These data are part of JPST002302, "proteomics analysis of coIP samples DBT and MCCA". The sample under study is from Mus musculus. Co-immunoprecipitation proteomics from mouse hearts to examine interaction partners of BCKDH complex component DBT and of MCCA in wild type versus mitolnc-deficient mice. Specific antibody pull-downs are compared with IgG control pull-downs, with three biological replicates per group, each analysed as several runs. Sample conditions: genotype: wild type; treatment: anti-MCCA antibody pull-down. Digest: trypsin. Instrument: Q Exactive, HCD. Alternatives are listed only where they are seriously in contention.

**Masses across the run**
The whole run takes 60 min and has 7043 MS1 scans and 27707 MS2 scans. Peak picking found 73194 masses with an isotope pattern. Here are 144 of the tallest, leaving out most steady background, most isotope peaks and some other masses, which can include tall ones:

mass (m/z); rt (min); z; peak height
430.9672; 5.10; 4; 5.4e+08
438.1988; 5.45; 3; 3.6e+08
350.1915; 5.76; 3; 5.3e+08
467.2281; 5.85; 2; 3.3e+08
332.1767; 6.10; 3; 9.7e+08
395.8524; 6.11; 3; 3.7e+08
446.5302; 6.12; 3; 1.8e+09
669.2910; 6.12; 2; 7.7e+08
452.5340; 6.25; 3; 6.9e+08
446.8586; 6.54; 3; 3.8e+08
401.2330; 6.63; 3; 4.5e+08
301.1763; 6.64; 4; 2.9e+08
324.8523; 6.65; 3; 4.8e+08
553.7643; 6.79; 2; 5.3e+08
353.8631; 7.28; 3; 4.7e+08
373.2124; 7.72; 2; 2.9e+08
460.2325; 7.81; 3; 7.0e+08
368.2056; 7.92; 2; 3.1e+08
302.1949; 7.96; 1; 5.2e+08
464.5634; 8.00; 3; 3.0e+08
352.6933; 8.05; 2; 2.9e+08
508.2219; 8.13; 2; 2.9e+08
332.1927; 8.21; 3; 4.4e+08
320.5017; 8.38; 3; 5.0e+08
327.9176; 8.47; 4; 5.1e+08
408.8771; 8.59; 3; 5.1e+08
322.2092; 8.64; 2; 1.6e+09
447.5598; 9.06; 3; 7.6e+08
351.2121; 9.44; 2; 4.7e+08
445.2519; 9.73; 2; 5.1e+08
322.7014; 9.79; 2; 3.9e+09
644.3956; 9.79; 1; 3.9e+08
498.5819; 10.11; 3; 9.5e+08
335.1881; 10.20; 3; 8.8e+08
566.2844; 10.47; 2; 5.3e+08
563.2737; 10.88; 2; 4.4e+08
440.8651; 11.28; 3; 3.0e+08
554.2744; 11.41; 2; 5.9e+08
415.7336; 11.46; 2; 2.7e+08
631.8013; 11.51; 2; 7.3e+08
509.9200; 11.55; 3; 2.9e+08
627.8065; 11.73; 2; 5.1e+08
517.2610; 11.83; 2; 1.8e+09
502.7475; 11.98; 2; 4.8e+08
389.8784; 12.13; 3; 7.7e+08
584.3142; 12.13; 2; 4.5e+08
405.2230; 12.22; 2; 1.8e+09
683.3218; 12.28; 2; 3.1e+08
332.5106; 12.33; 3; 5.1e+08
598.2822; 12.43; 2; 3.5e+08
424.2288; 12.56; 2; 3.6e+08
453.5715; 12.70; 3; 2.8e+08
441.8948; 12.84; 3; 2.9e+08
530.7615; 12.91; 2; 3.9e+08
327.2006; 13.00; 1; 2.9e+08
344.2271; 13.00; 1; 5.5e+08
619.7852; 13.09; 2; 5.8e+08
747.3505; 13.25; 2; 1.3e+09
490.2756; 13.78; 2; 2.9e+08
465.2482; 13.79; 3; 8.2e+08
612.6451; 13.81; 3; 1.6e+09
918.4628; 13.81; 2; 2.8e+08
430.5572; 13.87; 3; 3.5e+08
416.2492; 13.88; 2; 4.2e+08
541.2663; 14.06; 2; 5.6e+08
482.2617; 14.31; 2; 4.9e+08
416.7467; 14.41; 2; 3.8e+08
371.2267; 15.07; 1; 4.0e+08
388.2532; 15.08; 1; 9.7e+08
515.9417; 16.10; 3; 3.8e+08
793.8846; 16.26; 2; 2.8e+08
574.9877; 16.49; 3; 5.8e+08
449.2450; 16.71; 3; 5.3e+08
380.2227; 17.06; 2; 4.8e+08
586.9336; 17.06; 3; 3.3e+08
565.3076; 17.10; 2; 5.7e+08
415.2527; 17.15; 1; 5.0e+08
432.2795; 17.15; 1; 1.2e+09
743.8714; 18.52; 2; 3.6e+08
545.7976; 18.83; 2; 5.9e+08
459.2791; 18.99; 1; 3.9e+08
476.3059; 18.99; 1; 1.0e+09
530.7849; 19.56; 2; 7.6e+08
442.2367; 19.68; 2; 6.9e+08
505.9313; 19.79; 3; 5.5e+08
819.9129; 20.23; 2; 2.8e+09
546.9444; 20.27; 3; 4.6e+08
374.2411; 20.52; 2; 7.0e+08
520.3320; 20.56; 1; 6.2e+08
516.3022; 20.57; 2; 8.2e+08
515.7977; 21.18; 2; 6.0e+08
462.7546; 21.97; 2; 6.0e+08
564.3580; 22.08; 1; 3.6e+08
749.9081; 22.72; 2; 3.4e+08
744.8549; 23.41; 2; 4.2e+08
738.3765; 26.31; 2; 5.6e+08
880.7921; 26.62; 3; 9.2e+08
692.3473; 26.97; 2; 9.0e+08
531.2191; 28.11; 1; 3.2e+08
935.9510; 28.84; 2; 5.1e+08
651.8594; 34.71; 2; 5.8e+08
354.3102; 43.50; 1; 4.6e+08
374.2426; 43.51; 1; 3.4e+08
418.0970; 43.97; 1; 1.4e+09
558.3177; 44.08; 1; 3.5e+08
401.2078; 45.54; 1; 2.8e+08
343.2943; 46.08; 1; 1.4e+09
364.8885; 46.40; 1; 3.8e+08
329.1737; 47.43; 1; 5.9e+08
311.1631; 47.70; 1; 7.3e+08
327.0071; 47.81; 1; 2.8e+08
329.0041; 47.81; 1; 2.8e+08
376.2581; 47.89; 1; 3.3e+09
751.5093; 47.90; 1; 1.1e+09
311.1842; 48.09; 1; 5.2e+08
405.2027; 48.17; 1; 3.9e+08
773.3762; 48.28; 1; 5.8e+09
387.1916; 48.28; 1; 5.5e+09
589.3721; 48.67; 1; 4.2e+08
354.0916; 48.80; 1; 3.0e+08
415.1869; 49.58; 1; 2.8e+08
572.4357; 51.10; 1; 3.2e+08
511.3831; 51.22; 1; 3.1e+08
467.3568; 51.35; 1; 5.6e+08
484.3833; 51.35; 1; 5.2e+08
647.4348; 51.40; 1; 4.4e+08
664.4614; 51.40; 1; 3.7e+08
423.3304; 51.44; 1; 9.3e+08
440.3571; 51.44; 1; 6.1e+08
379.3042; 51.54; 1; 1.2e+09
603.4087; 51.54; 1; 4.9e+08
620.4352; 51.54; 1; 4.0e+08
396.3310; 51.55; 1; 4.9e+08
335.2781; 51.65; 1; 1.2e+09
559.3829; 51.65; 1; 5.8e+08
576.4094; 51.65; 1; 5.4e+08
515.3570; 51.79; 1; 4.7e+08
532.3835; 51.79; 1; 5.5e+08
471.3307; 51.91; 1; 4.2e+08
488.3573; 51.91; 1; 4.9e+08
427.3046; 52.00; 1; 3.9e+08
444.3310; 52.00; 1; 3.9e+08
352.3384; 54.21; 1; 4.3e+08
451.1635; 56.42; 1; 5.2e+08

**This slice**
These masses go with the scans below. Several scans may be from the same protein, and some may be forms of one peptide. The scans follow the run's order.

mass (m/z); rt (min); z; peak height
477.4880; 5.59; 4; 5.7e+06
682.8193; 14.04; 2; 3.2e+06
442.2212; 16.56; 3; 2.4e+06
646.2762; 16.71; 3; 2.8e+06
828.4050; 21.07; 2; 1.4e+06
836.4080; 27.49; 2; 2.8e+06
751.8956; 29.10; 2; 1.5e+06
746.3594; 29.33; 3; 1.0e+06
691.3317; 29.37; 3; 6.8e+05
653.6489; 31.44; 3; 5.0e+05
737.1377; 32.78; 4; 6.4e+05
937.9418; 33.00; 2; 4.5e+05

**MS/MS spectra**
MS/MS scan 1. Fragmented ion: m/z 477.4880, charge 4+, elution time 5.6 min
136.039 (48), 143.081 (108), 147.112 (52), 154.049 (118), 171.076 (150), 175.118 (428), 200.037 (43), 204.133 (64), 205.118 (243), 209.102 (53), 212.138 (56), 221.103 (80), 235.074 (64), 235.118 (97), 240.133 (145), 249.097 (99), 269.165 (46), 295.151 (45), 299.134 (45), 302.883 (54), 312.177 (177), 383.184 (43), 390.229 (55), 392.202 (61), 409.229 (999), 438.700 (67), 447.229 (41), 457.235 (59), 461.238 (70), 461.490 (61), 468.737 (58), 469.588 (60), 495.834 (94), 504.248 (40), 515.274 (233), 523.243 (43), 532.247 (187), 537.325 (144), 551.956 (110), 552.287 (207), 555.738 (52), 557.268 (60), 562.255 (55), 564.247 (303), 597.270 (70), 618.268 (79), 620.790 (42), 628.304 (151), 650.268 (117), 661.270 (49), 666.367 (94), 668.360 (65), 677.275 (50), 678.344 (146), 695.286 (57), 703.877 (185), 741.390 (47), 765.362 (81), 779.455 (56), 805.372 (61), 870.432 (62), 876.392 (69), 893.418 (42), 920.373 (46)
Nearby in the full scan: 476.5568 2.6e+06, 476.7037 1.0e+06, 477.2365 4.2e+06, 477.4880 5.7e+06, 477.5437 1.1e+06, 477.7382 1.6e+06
Fragment matches:
171.076  b2-CH4SO
175.118  y1
205.118  y3²⁺
209.102  int. HA
235.074  b2
235.118  int. PH
269.165  y4²⁺
295.151  y2-NH3
299.134  b3-CH4SO
312.177  y2
390.229  y6²⁺
392.202  y3-NH3
409.229  y3
461.238  precursor-CH4SO⁴⁺
461.490  precursor-CH4SO⁴⁺ 13C
469.588  y12³⁺
515.274  y13³⁺
537.325  y4
555.738  b10-NH3²⁺
564.247  b10²⁺
620.790  b11²⁺
666.367  y5
668.360  y11²⁺
703.877  y12²⁺
779.455  y6
Top candidate: SM[Oxidation]QHASRPTDIEKPHR via the M+1 peak (98%)
Protein: Isoform 3 of Titin (Ttn, A2ASS6-3)

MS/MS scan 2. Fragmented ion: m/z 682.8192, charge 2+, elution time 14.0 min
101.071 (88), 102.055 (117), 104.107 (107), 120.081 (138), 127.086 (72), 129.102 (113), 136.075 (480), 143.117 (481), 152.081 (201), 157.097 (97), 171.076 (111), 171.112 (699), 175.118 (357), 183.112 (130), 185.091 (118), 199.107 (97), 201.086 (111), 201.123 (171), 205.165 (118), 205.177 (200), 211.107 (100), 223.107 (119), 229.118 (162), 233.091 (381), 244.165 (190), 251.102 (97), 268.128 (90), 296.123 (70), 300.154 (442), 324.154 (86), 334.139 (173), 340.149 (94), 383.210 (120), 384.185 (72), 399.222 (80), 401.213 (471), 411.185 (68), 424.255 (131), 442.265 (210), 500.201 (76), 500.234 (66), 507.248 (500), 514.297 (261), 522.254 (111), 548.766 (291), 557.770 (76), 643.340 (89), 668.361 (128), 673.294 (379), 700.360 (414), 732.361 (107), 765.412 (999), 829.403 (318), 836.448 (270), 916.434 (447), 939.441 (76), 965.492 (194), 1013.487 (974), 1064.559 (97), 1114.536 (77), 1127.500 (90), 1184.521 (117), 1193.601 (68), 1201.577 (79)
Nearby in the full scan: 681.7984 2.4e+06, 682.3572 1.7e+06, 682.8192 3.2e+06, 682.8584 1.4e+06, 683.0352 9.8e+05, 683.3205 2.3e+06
Fragment matches:
102.055  immonium E
136.075  immonium Y
157.097  int. PS-CO
175.118  y1
185.091  int. PS
199.107  int. TP
223.107  a2
233.091  b2-H2O
251.102  b2
324.154  a3
334.139  b3-H2O
384.185  y3-NH3
401.213  y3
500.201  int. PSEGE
507.248  y9²⁺
514.297  y4
548.766  y10-H2O²⁺
557.770  y10²⁺
643.340  y5
700.360  y6
829.403  y7
916.434  y8
1013.487  y9
1114.536  y10
1201.577  y11
Top candidate: YSTPSEGEIPER (99%)
Protein: Isoform 3 of Titin (Ttn, A2ASS6-3)
Probably co-isolated: AVEVEAPPEPTPK (2+, m/z 682.36): b2 171.112, y2 244.165, b3 300.154, b4 399.222, y4 442.265, y6 668.361, y7 765.412, y8 836.448, y9 965.492, y10 1064.559, y11 1193.601

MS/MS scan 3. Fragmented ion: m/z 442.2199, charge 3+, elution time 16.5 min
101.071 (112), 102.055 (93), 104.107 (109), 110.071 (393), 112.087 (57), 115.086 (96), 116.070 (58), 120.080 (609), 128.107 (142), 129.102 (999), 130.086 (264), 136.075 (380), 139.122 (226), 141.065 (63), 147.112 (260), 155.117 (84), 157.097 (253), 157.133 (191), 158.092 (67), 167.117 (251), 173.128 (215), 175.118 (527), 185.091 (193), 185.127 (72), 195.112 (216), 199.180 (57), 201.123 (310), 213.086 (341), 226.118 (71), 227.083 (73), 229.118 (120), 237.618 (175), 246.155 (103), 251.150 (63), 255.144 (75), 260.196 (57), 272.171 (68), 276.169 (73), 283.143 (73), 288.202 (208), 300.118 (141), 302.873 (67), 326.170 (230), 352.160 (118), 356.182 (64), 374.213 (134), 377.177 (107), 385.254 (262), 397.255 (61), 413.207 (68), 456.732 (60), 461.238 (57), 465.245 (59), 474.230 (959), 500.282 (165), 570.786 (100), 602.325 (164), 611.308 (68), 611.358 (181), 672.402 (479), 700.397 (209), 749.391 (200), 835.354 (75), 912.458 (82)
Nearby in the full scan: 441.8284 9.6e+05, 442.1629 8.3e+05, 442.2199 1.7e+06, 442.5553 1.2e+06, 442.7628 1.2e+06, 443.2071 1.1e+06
Fragment matches:
112.087  immonium R-NH3
120.080  immonium F
136.075  immonium Y
157.097  a2
158.092  y1-NH3
175.118  y1
185.091  b2
237.618  y4²⁺
300.118  b3
326.170  int. PDL
377.177  y3
413.207  y10³⁺
456.732  y7²⁺
474.230  y4
570.786  y9²⁺
602.325  y5
749.391  y6
912.458  y7
Top candidate: SPDLYFKPSDR (99%)
Protein: Isoform 3 of Titin (Ttn, A2ASS6-3)

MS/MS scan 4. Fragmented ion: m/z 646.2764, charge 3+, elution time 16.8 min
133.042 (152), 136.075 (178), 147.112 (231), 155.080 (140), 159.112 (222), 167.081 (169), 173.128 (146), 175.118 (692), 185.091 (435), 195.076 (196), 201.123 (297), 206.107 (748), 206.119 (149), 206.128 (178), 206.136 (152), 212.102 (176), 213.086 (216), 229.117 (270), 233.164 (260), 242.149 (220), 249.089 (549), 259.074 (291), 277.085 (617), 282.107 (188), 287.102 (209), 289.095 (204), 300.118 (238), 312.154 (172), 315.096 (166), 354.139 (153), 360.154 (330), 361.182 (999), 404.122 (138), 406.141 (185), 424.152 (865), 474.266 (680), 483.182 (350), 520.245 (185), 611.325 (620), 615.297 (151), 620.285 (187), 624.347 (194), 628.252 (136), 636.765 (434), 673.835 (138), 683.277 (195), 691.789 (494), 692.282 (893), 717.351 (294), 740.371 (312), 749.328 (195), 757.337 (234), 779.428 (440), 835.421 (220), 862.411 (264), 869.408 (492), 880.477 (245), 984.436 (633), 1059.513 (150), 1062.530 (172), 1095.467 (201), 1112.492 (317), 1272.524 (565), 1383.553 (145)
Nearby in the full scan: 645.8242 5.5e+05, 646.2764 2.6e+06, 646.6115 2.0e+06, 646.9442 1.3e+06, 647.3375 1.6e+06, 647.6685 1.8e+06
Fragment matches:
133.042  immonium C(cam)
175.118  y1
213.086  b2-CH4SO
242.149  int. LQ
249.089  a2
259.074  b2-H2O
277.085  b2
289.095  int. QC[Carbamidomethyl]
360.154  b3-CH4SO
361.182  y3
404.122  int. C[Carbamidomethyl]QD
406.141  b3-H2O
424.152  b3
474.266  y4
611.325  y5
628.252  y10-NH3²⁺
636.765  y10²⁺
691.789  y11-H2O²⁺
692.282  y11-NH3²⁺
740.371  y6
757.337  y12²⁺
869.408  y7
984.436  y8
1095.467  y9-NH3
1112.492  y9
1272.524  y10
1383.553  y11-NH3
Top candidate: M[Oxidation]EFLQC[Carbamidomethyl]QDEEHIGER (99%)
Protein: Isoform 3 of Titin (Ttn, A2ASS6-3)

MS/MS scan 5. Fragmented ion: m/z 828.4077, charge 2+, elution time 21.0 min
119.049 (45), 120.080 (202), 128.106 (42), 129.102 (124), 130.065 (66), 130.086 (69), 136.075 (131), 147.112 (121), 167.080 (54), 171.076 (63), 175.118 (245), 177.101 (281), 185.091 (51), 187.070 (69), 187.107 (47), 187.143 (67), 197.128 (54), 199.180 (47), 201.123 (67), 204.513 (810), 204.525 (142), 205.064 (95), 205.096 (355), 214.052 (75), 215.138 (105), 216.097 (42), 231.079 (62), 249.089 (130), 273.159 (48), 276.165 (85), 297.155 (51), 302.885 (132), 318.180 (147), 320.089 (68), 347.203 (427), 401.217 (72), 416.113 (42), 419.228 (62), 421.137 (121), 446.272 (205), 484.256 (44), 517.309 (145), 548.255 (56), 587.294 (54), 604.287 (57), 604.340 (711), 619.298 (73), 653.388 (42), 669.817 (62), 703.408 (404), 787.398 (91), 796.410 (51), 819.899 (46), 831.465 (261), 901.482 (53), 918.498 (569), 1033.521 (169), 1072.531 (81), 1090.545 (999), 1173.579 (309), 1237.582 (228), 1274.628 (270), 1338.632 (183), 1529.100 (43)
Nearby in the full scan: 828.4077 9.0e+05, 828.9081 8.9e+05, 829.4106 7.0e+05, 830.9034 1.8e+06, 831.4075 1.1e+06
Fragment matches:
120.080  immonium F
175.118  y1
177.101  a2
187.107  int. VS
187.143  int. LT-CO
197.128  int. LT-H2O
205.064  int. M[Oxidation]G
205.096  b2
215.138  int. LT
216.097  int. SQ
231.079  int. TM[Oxidation]-H2O
249.089  int. TM[Oxidation]
276.165  y2
318.180  b3
320.089  int. M[Oxidation]GD
347.203  y3
401.217  b4-H2O
419.228  b4
421.137  int. TM[Oxidation]GD
446.272  y4
517.309  y5
548.255  b5-H2O
587.294  y12-CH4SO²⁺
604.340  y6
619.298  y12²⁺
669.817  y13²⁺
703.408  y7
796.410  precursor-CH4SO²⁺
819.899  precursor-NH3²⁺
831.465  y8
918.498  y9
1033.521  y10
1072.531  y11-H2O
1090.545  y11
1173.579  y12-CH4SO
1237.582  y12
1274.628  y13-CH4SO
1338.632  y13
Top candidate: GFLTM[Oxidation]GDSQVSAVATR (99%)
Protein: Isoform 3 of Titin (Ttn, A2ASS6-3) (or a close relative)

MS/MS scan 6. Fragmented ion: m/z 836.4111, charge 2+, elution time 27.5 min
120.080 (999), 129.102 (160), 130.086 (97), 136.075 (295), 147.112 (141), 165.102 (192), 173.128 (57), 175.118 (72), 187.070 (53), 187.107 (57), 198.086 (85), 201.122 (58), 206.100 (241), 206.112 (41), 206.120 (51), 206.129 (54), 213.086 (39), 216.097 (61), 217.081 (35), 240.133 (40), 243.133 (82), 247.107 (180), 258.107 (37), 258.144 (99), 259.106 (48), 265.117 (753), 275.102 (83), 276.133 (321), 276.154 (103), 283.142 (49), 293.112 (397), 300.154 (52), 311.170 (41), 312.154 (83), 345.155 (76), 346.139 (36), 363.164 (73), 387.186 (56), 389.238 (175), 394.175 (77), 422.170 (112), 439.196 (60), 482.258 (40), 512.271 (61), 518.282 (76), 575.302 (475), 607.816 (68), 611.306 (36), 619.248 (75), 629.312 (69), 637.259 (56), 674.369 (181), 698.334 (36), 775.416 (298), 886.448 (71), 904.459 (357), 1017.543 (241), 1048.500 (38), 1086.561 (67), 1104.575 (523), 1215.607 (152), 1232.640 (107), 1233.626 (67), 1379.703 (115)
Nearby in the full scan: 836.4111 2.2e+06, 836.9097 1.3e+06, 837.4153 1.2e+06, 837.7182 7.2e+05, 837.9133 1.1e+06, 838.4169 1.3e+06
Fragment matches:
120.080  immonium F
129.102  y1-H2O
130.086  y1-NH3
136.075  immonium Y
147.112  y1
173.128  int. SL-CO
187.070  int. GE
198.086  int. QS-H2O
201.122  int. SL
216.097  int. QS
243.133  int. LE
258.144  y2-H2O
265.117  a2
275.102  b2-H2O
276.133  int. FQ
276.154  y2
293.112  b2
300.154  int. GEL
345.155  int. FQS-H2O
363.164  int. FQS
387.186  int. ETVG
389.238  y3
422.170  b3-H2O
439.196  int. YFQ
518.282  y4
575.302  y5
607.816  y11-H2O²⁺
637.259  b5-H2O
674.369  y6
775.416  y7
886.448  y8-H2O
904.459  y8
1017.543  y9
1086.561  y10-H2O
1104.575  y10
1215.607  y11-NH3
1232.640  y11
1379.703  y12
Top candidate: EYFQSLETVGELEK (99%)
Protein: Isoform 3 of Titin (Ttn, A2ASS6-3)

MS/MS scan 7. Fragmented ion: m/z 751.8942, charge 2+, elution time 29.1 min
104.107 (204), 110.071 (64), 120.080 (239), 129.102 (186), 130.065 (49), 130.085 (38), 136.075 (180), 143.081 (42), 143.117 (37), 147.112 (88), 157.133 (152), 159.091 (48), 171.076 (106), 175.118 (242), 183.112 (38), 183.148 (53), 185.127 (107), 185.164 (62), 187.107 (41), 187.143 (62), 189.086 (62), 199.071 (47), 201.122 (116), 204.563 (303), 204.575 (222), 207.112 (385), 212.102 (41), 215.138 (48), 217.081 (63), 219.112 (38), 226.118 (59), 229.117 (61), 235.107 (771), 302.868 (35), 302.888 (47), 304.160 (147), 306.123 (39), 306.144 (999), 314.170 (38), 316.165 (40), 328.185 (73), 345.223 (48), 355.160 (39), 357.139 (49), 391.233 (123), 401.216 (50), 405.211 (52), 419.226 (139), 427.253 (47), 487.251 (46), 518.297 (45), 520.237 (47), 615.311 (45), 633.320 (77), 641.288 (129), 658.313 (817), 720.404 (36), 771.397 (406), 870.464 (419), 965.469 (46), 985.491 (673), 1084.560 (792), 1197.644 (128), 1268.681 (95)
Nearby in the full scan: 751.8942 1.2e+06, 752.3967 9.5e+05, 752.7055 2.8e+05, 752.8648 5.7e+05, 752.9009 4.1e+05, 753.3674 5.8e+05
Fragment matches:
120.080  immonium F
157.133  int. AI-CO
175.118  y1
185.127  int. AI
207.112  a2
219.112  int. FA
226.118  int. PQ
235.107  b2
304.160  y2
306.144  b3
314.170  int. VDV
328.185  int. IVD
355.160  int. PQE
391.233  a4
401.216  b4-H2O
419.226  b4
427.253  int. IVDV
518.297  b5
615.311  b6-H2O
633.320  b6
641.288  y5-NH3
658.313  y5
771.397  y6
870.464  y7
985.491  y8
1084.560  y9
1197.644  y10
1268.681  y11
Top candidate: SFAIVDVIPQEER (99%)
Protein: Isoform 3 of Titin (Ttn, A2ASS6-3) (or a close relative)

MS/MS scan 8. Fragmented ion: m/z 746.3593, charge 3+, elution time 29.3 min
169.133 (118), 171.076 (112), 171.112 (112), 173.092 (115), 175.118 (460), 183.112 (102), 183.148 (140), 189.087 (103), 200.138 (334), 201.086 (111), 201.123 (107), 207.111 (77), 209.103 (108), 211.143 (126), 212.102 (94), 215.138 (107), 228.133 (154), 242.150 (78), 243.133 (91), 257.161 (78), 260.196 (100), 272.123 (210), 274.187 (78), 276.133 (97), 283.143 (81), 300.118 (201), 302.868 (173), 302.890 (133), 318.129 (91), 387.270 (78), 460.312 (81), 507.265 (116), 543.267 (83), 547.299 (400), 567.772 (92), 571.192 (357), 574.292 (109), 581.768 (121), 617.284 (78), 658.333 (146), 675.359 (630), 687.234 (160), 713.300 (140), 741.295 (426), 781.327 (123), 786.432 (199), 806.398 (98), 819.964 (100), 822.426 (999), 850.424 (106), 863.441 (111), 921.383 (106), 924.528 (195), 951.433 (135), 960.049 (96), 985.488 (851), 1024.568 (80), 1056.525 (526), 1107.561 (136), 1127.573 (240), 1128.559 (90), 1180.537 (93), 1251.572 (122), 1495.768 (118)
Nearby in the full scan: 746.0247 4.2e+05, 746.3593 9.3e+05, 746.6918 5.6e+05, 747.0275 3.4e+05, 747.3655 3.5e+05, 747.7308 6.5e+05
Fragment matches:
171.112  b2
173.092  int. TA
175.118  y1
183.112  int. IS-H2O
183.148  int. PL-CO
201.123  int. IS
209.103  int. HA
211.143  int. PL
257.161  y2-NH3
274.187  y2
276.133  int. FQ
387.270  y3
547.299  y4
581.768  b12-H2O²⁺
617.284  b13-H2O²⁺
658.333  y5-NH3
675.359  y5
713.300  a7
741.295  b7
822.426  y6
951.433  b9
985.488  y7
1056.525  y8
1180.537  b12
1251.572  b13
1495.768  y13
Top candidate: GISDC[Carbamidomethyl]HAPLGTAAYFQC[Carbamidomethyl]LVR via the M+1 peak (99%)
Protein: Isoform 3 of Titin (Ttn, A2ASS6-3) (or a close relative)

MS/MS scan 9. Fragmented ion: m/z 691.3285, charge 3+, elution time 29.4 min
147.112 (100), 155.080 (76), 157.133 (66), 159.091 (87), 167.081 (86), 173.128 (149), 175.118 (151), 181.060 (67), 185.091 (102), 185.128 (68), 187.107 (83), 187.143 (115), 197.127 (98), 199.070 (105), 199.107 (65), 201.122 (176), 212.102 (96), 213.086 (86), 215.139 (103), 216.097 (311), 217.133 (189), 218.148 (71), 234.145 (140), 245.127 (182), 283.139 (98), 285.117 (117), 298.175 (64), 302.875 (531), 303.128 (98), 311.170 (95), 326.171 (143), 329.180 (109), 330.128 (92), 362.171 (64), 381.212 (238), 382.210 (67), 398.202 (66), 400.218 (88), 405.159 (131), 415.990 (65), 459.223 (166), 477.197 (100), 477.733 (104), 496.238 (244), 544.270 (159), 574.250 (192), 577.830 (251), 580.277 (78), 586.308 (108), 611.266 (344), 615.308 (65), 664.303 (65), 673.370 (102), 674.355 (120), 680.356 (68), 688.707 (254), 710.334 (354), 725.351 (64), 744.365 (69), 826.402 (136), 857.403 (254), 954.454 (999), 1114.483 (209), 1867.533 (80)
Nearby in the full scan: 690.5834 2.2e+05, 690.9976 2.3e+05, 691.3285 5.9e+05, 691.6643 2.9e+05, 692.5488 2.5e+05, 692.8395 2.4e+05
Fragment matches:
147.112  y1
173.128  int. SL-CO
187.143  int. TI-CO
197.127  int. TI-H2O
199.070  b2-NH3
201.122  int. SL
215.139  int. TI
216.097  b2
217.133  int. PF-CO
234.145  y2
245.127  int. PF
285.117  b3-H2O
303.128  b3
311.170  int. QSL-H2O
329.180  int. QSL
330.128  int. VDD
362.171  int. FVD
381.212  y3
398.202  b4-H2O
400.218  int. SLQA
405.159  int. C[Carbamidomethyl]PF
459.223  int. PFVD
477.197  int. FVDD
477.733  y8²⁺
496.238  y4
544.270  b5
574.250  int. PFVDD
611.266  y5
615.308  b6
710.334  y6
725.351  b8-H2O
826.402  b9-H2O
857.403  y7
954.454  y8
1114.483  y9
Top candidate: SQSLQAGATIC[Carbamidomethyl]PFVDDFSK via the M+1 peak (99%)
Protein: Isoform 3 of Titin (Ttn, A2ASS6-3)

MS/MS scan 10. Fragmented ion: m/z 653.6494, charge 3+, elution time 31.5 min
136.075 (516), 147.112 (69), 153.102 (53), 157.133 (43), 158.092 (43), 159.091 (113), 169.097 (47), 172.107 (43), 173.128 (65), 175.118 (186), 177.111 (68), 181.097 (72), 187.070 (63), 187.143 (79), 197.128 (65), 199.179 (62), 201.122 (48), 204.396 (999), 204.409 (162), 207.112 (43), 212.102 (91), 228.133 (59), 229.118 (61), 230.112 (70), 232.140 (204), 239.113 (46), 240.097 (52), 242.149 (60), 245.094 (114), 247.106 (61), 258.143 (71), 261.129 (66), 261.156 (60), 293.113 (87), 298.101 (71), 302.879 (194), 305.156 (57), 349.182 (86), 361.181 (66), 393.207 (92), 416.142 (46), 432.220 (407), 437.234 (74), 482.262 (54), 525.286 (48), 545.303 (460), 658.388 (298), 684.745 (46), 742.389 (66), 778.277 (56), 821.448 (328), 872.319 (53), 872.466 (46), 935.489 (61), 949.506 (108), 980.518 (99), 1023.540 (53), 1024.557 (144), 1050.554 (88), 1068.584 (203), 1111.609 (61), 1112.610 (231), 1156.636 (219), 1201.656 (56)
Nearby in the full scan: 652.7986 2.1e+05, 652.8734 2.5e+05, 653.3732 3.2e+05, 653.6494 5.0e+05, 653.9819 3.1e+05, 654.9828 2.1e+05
Fragment matches:
136.075  immonium Y
158.092  y1-NH3
175.118  y1
181.097  y3²⁺
187.070  b2
232.140  y2
298.101  b3-H2O
361.181  y3
432.220  y4
545.303  y5
658.388  y6
821.448  y7
949.506  y8
1050.554  y9
Top candidate: EGEYETSLTQYLLAEGR (99%)
Protein: Isoform 3 of Titin (Ttn, A2ASS6-3)

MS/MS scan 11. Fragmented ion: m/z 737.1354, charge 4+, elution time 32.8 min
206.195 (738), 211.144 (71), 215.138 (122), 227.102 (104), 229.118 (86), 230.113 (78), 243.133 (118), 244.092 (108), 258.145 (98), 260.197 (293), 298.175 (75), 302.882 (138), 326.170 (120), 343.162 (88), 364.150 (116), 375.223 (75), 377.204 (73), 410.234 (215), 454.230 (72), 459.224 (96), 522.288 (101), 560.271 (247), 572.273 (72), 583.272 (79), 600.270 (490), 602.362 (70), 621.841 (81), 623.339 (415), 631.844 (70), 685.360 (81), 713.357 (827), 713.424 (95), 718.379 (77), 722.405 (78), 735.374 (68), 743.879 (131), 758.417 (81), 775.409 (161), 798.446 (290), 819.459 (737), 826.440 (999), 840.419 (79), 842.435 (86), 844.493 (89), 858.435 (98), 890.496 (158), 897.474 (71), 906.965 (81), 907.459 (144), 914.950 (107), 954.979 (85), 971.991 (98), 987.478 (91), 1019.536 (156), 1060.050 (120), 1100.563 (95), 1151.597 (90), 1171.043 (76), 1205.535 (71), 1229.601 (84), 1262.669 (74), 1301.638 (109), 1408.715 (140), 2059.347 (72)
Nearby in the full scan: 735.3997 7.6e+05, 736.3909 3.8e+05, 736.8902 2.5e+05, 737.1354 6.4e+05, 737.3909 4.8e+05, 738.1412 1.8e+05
Fragment matches:
211.144  int. LP
215.138  int. EI-CO
229.118  int. LD
243.133  int. EI
244.092  int. DQ
258.145  int. EK
260.197  y2
298.175  int. PVT
326.170  int. PLD
364.150  int. TFD
375.223  y3
410.234  y7²⁺
454.230  int. PLDQ
522.288  y4
560.271  int. PVTFD
572.273  a5
583.272  int. PLDQE
600.270  b5
623.339  y5
685.360  a6
713.357  b6
722.405  y6
798.446  a7
819.459  y7
826.440  b7
842.435  b14²⁺
890.496  y8
897.474  y15²⁺
906.965  b15²⁺
907.459  b15²⁺ 13C
954.979  y16²⁺
1019.536  y9
1060.050  y18²⁺
1151.597  b10
1408.715  b12
Top candidate: GRQEEILPLDQEKFELEAPVTFDLK via the M+1 peak (99%)
Protein: Isoform 3 of Titin (Ttn, A2ASS6-3)

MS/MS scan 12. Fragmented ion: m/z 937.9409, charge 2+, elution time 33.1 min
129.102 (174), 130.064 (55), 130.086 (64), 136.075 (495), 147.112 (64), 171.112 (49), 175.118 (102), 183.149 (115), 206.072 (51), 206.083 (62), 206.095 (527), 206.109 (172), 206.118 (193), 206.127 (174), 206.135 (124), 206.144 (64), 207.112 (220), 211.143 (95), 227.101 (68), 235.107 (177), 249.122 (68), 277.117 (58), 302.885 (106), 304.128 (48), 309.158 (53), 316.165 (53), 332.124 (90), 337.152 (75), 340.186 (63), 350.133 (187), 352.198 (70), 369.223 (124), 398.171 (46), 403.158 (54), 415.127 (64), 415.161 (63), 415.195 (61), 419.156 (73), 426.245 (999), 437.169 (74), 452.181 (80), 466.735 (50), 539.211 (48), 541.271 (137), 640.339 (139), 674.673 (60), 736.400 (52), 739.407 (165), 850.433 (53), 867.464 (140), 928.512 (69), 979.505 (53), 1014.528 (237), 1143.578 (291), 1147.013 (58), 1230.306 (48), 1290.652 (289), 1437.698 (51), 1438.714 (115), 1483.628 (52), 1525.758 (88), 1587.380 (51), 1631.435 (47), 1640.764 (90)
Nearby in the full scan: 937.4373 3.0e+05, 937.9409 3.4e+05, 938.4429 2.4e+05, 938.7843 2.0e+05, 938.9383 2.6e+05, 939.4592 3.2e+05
Fragment matches:
136.075  immonium Y
175.118  y1
207.112  a2
235.107  b2
249.122  int. FE-CO
277.117  int. FE
332.124  b3-H2O
350.133  b3
352.198  y3-NH3
369.223  y3
419.156  b4-H2O
426.245  y4
437.169  b4
541.271  y5
640.339  y6
739.407  y7
850.433  y8-NH3
867.464  y8
1014.528  y9
1143.578  y10
1290.652  y11
Top candidate: YADSFFEFQVVDGPPR via the M+1 peak (99%)
Protein: Isoform 3 of Titin (Ttn, A2ASS6-3) (or a close relative)

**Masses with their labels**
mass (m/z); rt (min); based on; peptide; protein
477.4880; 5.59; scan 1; SM[Oxidation]QHASRPTDIEKPHR via the M+1 peak; Ttn
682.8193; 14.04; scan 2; YSTPSEGEIPER; Ttn
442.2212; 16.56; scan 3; SPDLYFKPSDR; Ttn
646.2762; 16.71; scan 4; M[Oxidation]EFLQC[Carbamidomethyl]QDEEHIGER; Ttn
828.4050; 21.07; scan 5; GFLTM[Oxidation]GDSQVSAVATR; Ttn (or a close relative)
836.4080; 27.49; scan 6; EYFQSLETVGELEK; Ttn
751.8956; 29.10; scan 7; SFAIVDVIPQEER; Ttn (or a close relative)
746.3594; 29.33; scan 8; GISDC[Carbamidomethyl]HAPLGTAAYFQC[Carbamidomethyl]LVR via the M+1 peak; Ttn (or a close relative)
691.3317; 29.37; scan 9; SQSLQAGATIC[Carbamidomethyl]PFVDDFSK via the M+1 peak; Ttn
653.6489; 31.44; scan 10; EGEYETSLTQYLLAEGR; Ttn
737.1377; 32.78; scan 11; GRQEEILPLDQEKFELEAPVTFDLK via the M+1 peak; Ttn
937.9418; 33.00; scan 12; YADSFFEFQVVDGPPR via the M+1 peak; Ttn (or a close relative)

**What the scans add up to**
- Scans 1, 2, 3, 4, 5, 6, 7, 8, 9, 10, 11 and 12: 12 peptides of Isoform 3 of Titin (Ttn, A2ASS6-3). These scans cover residues 4263-4276, 4292-4341, 4499-4523, 4790-4806, 4894-4904, 4921-4932, 5170-5182, 5370-5385, 5404-5419 and 5423-5442 of its 5508 residues. 4 of the peptides could also come from a close relative.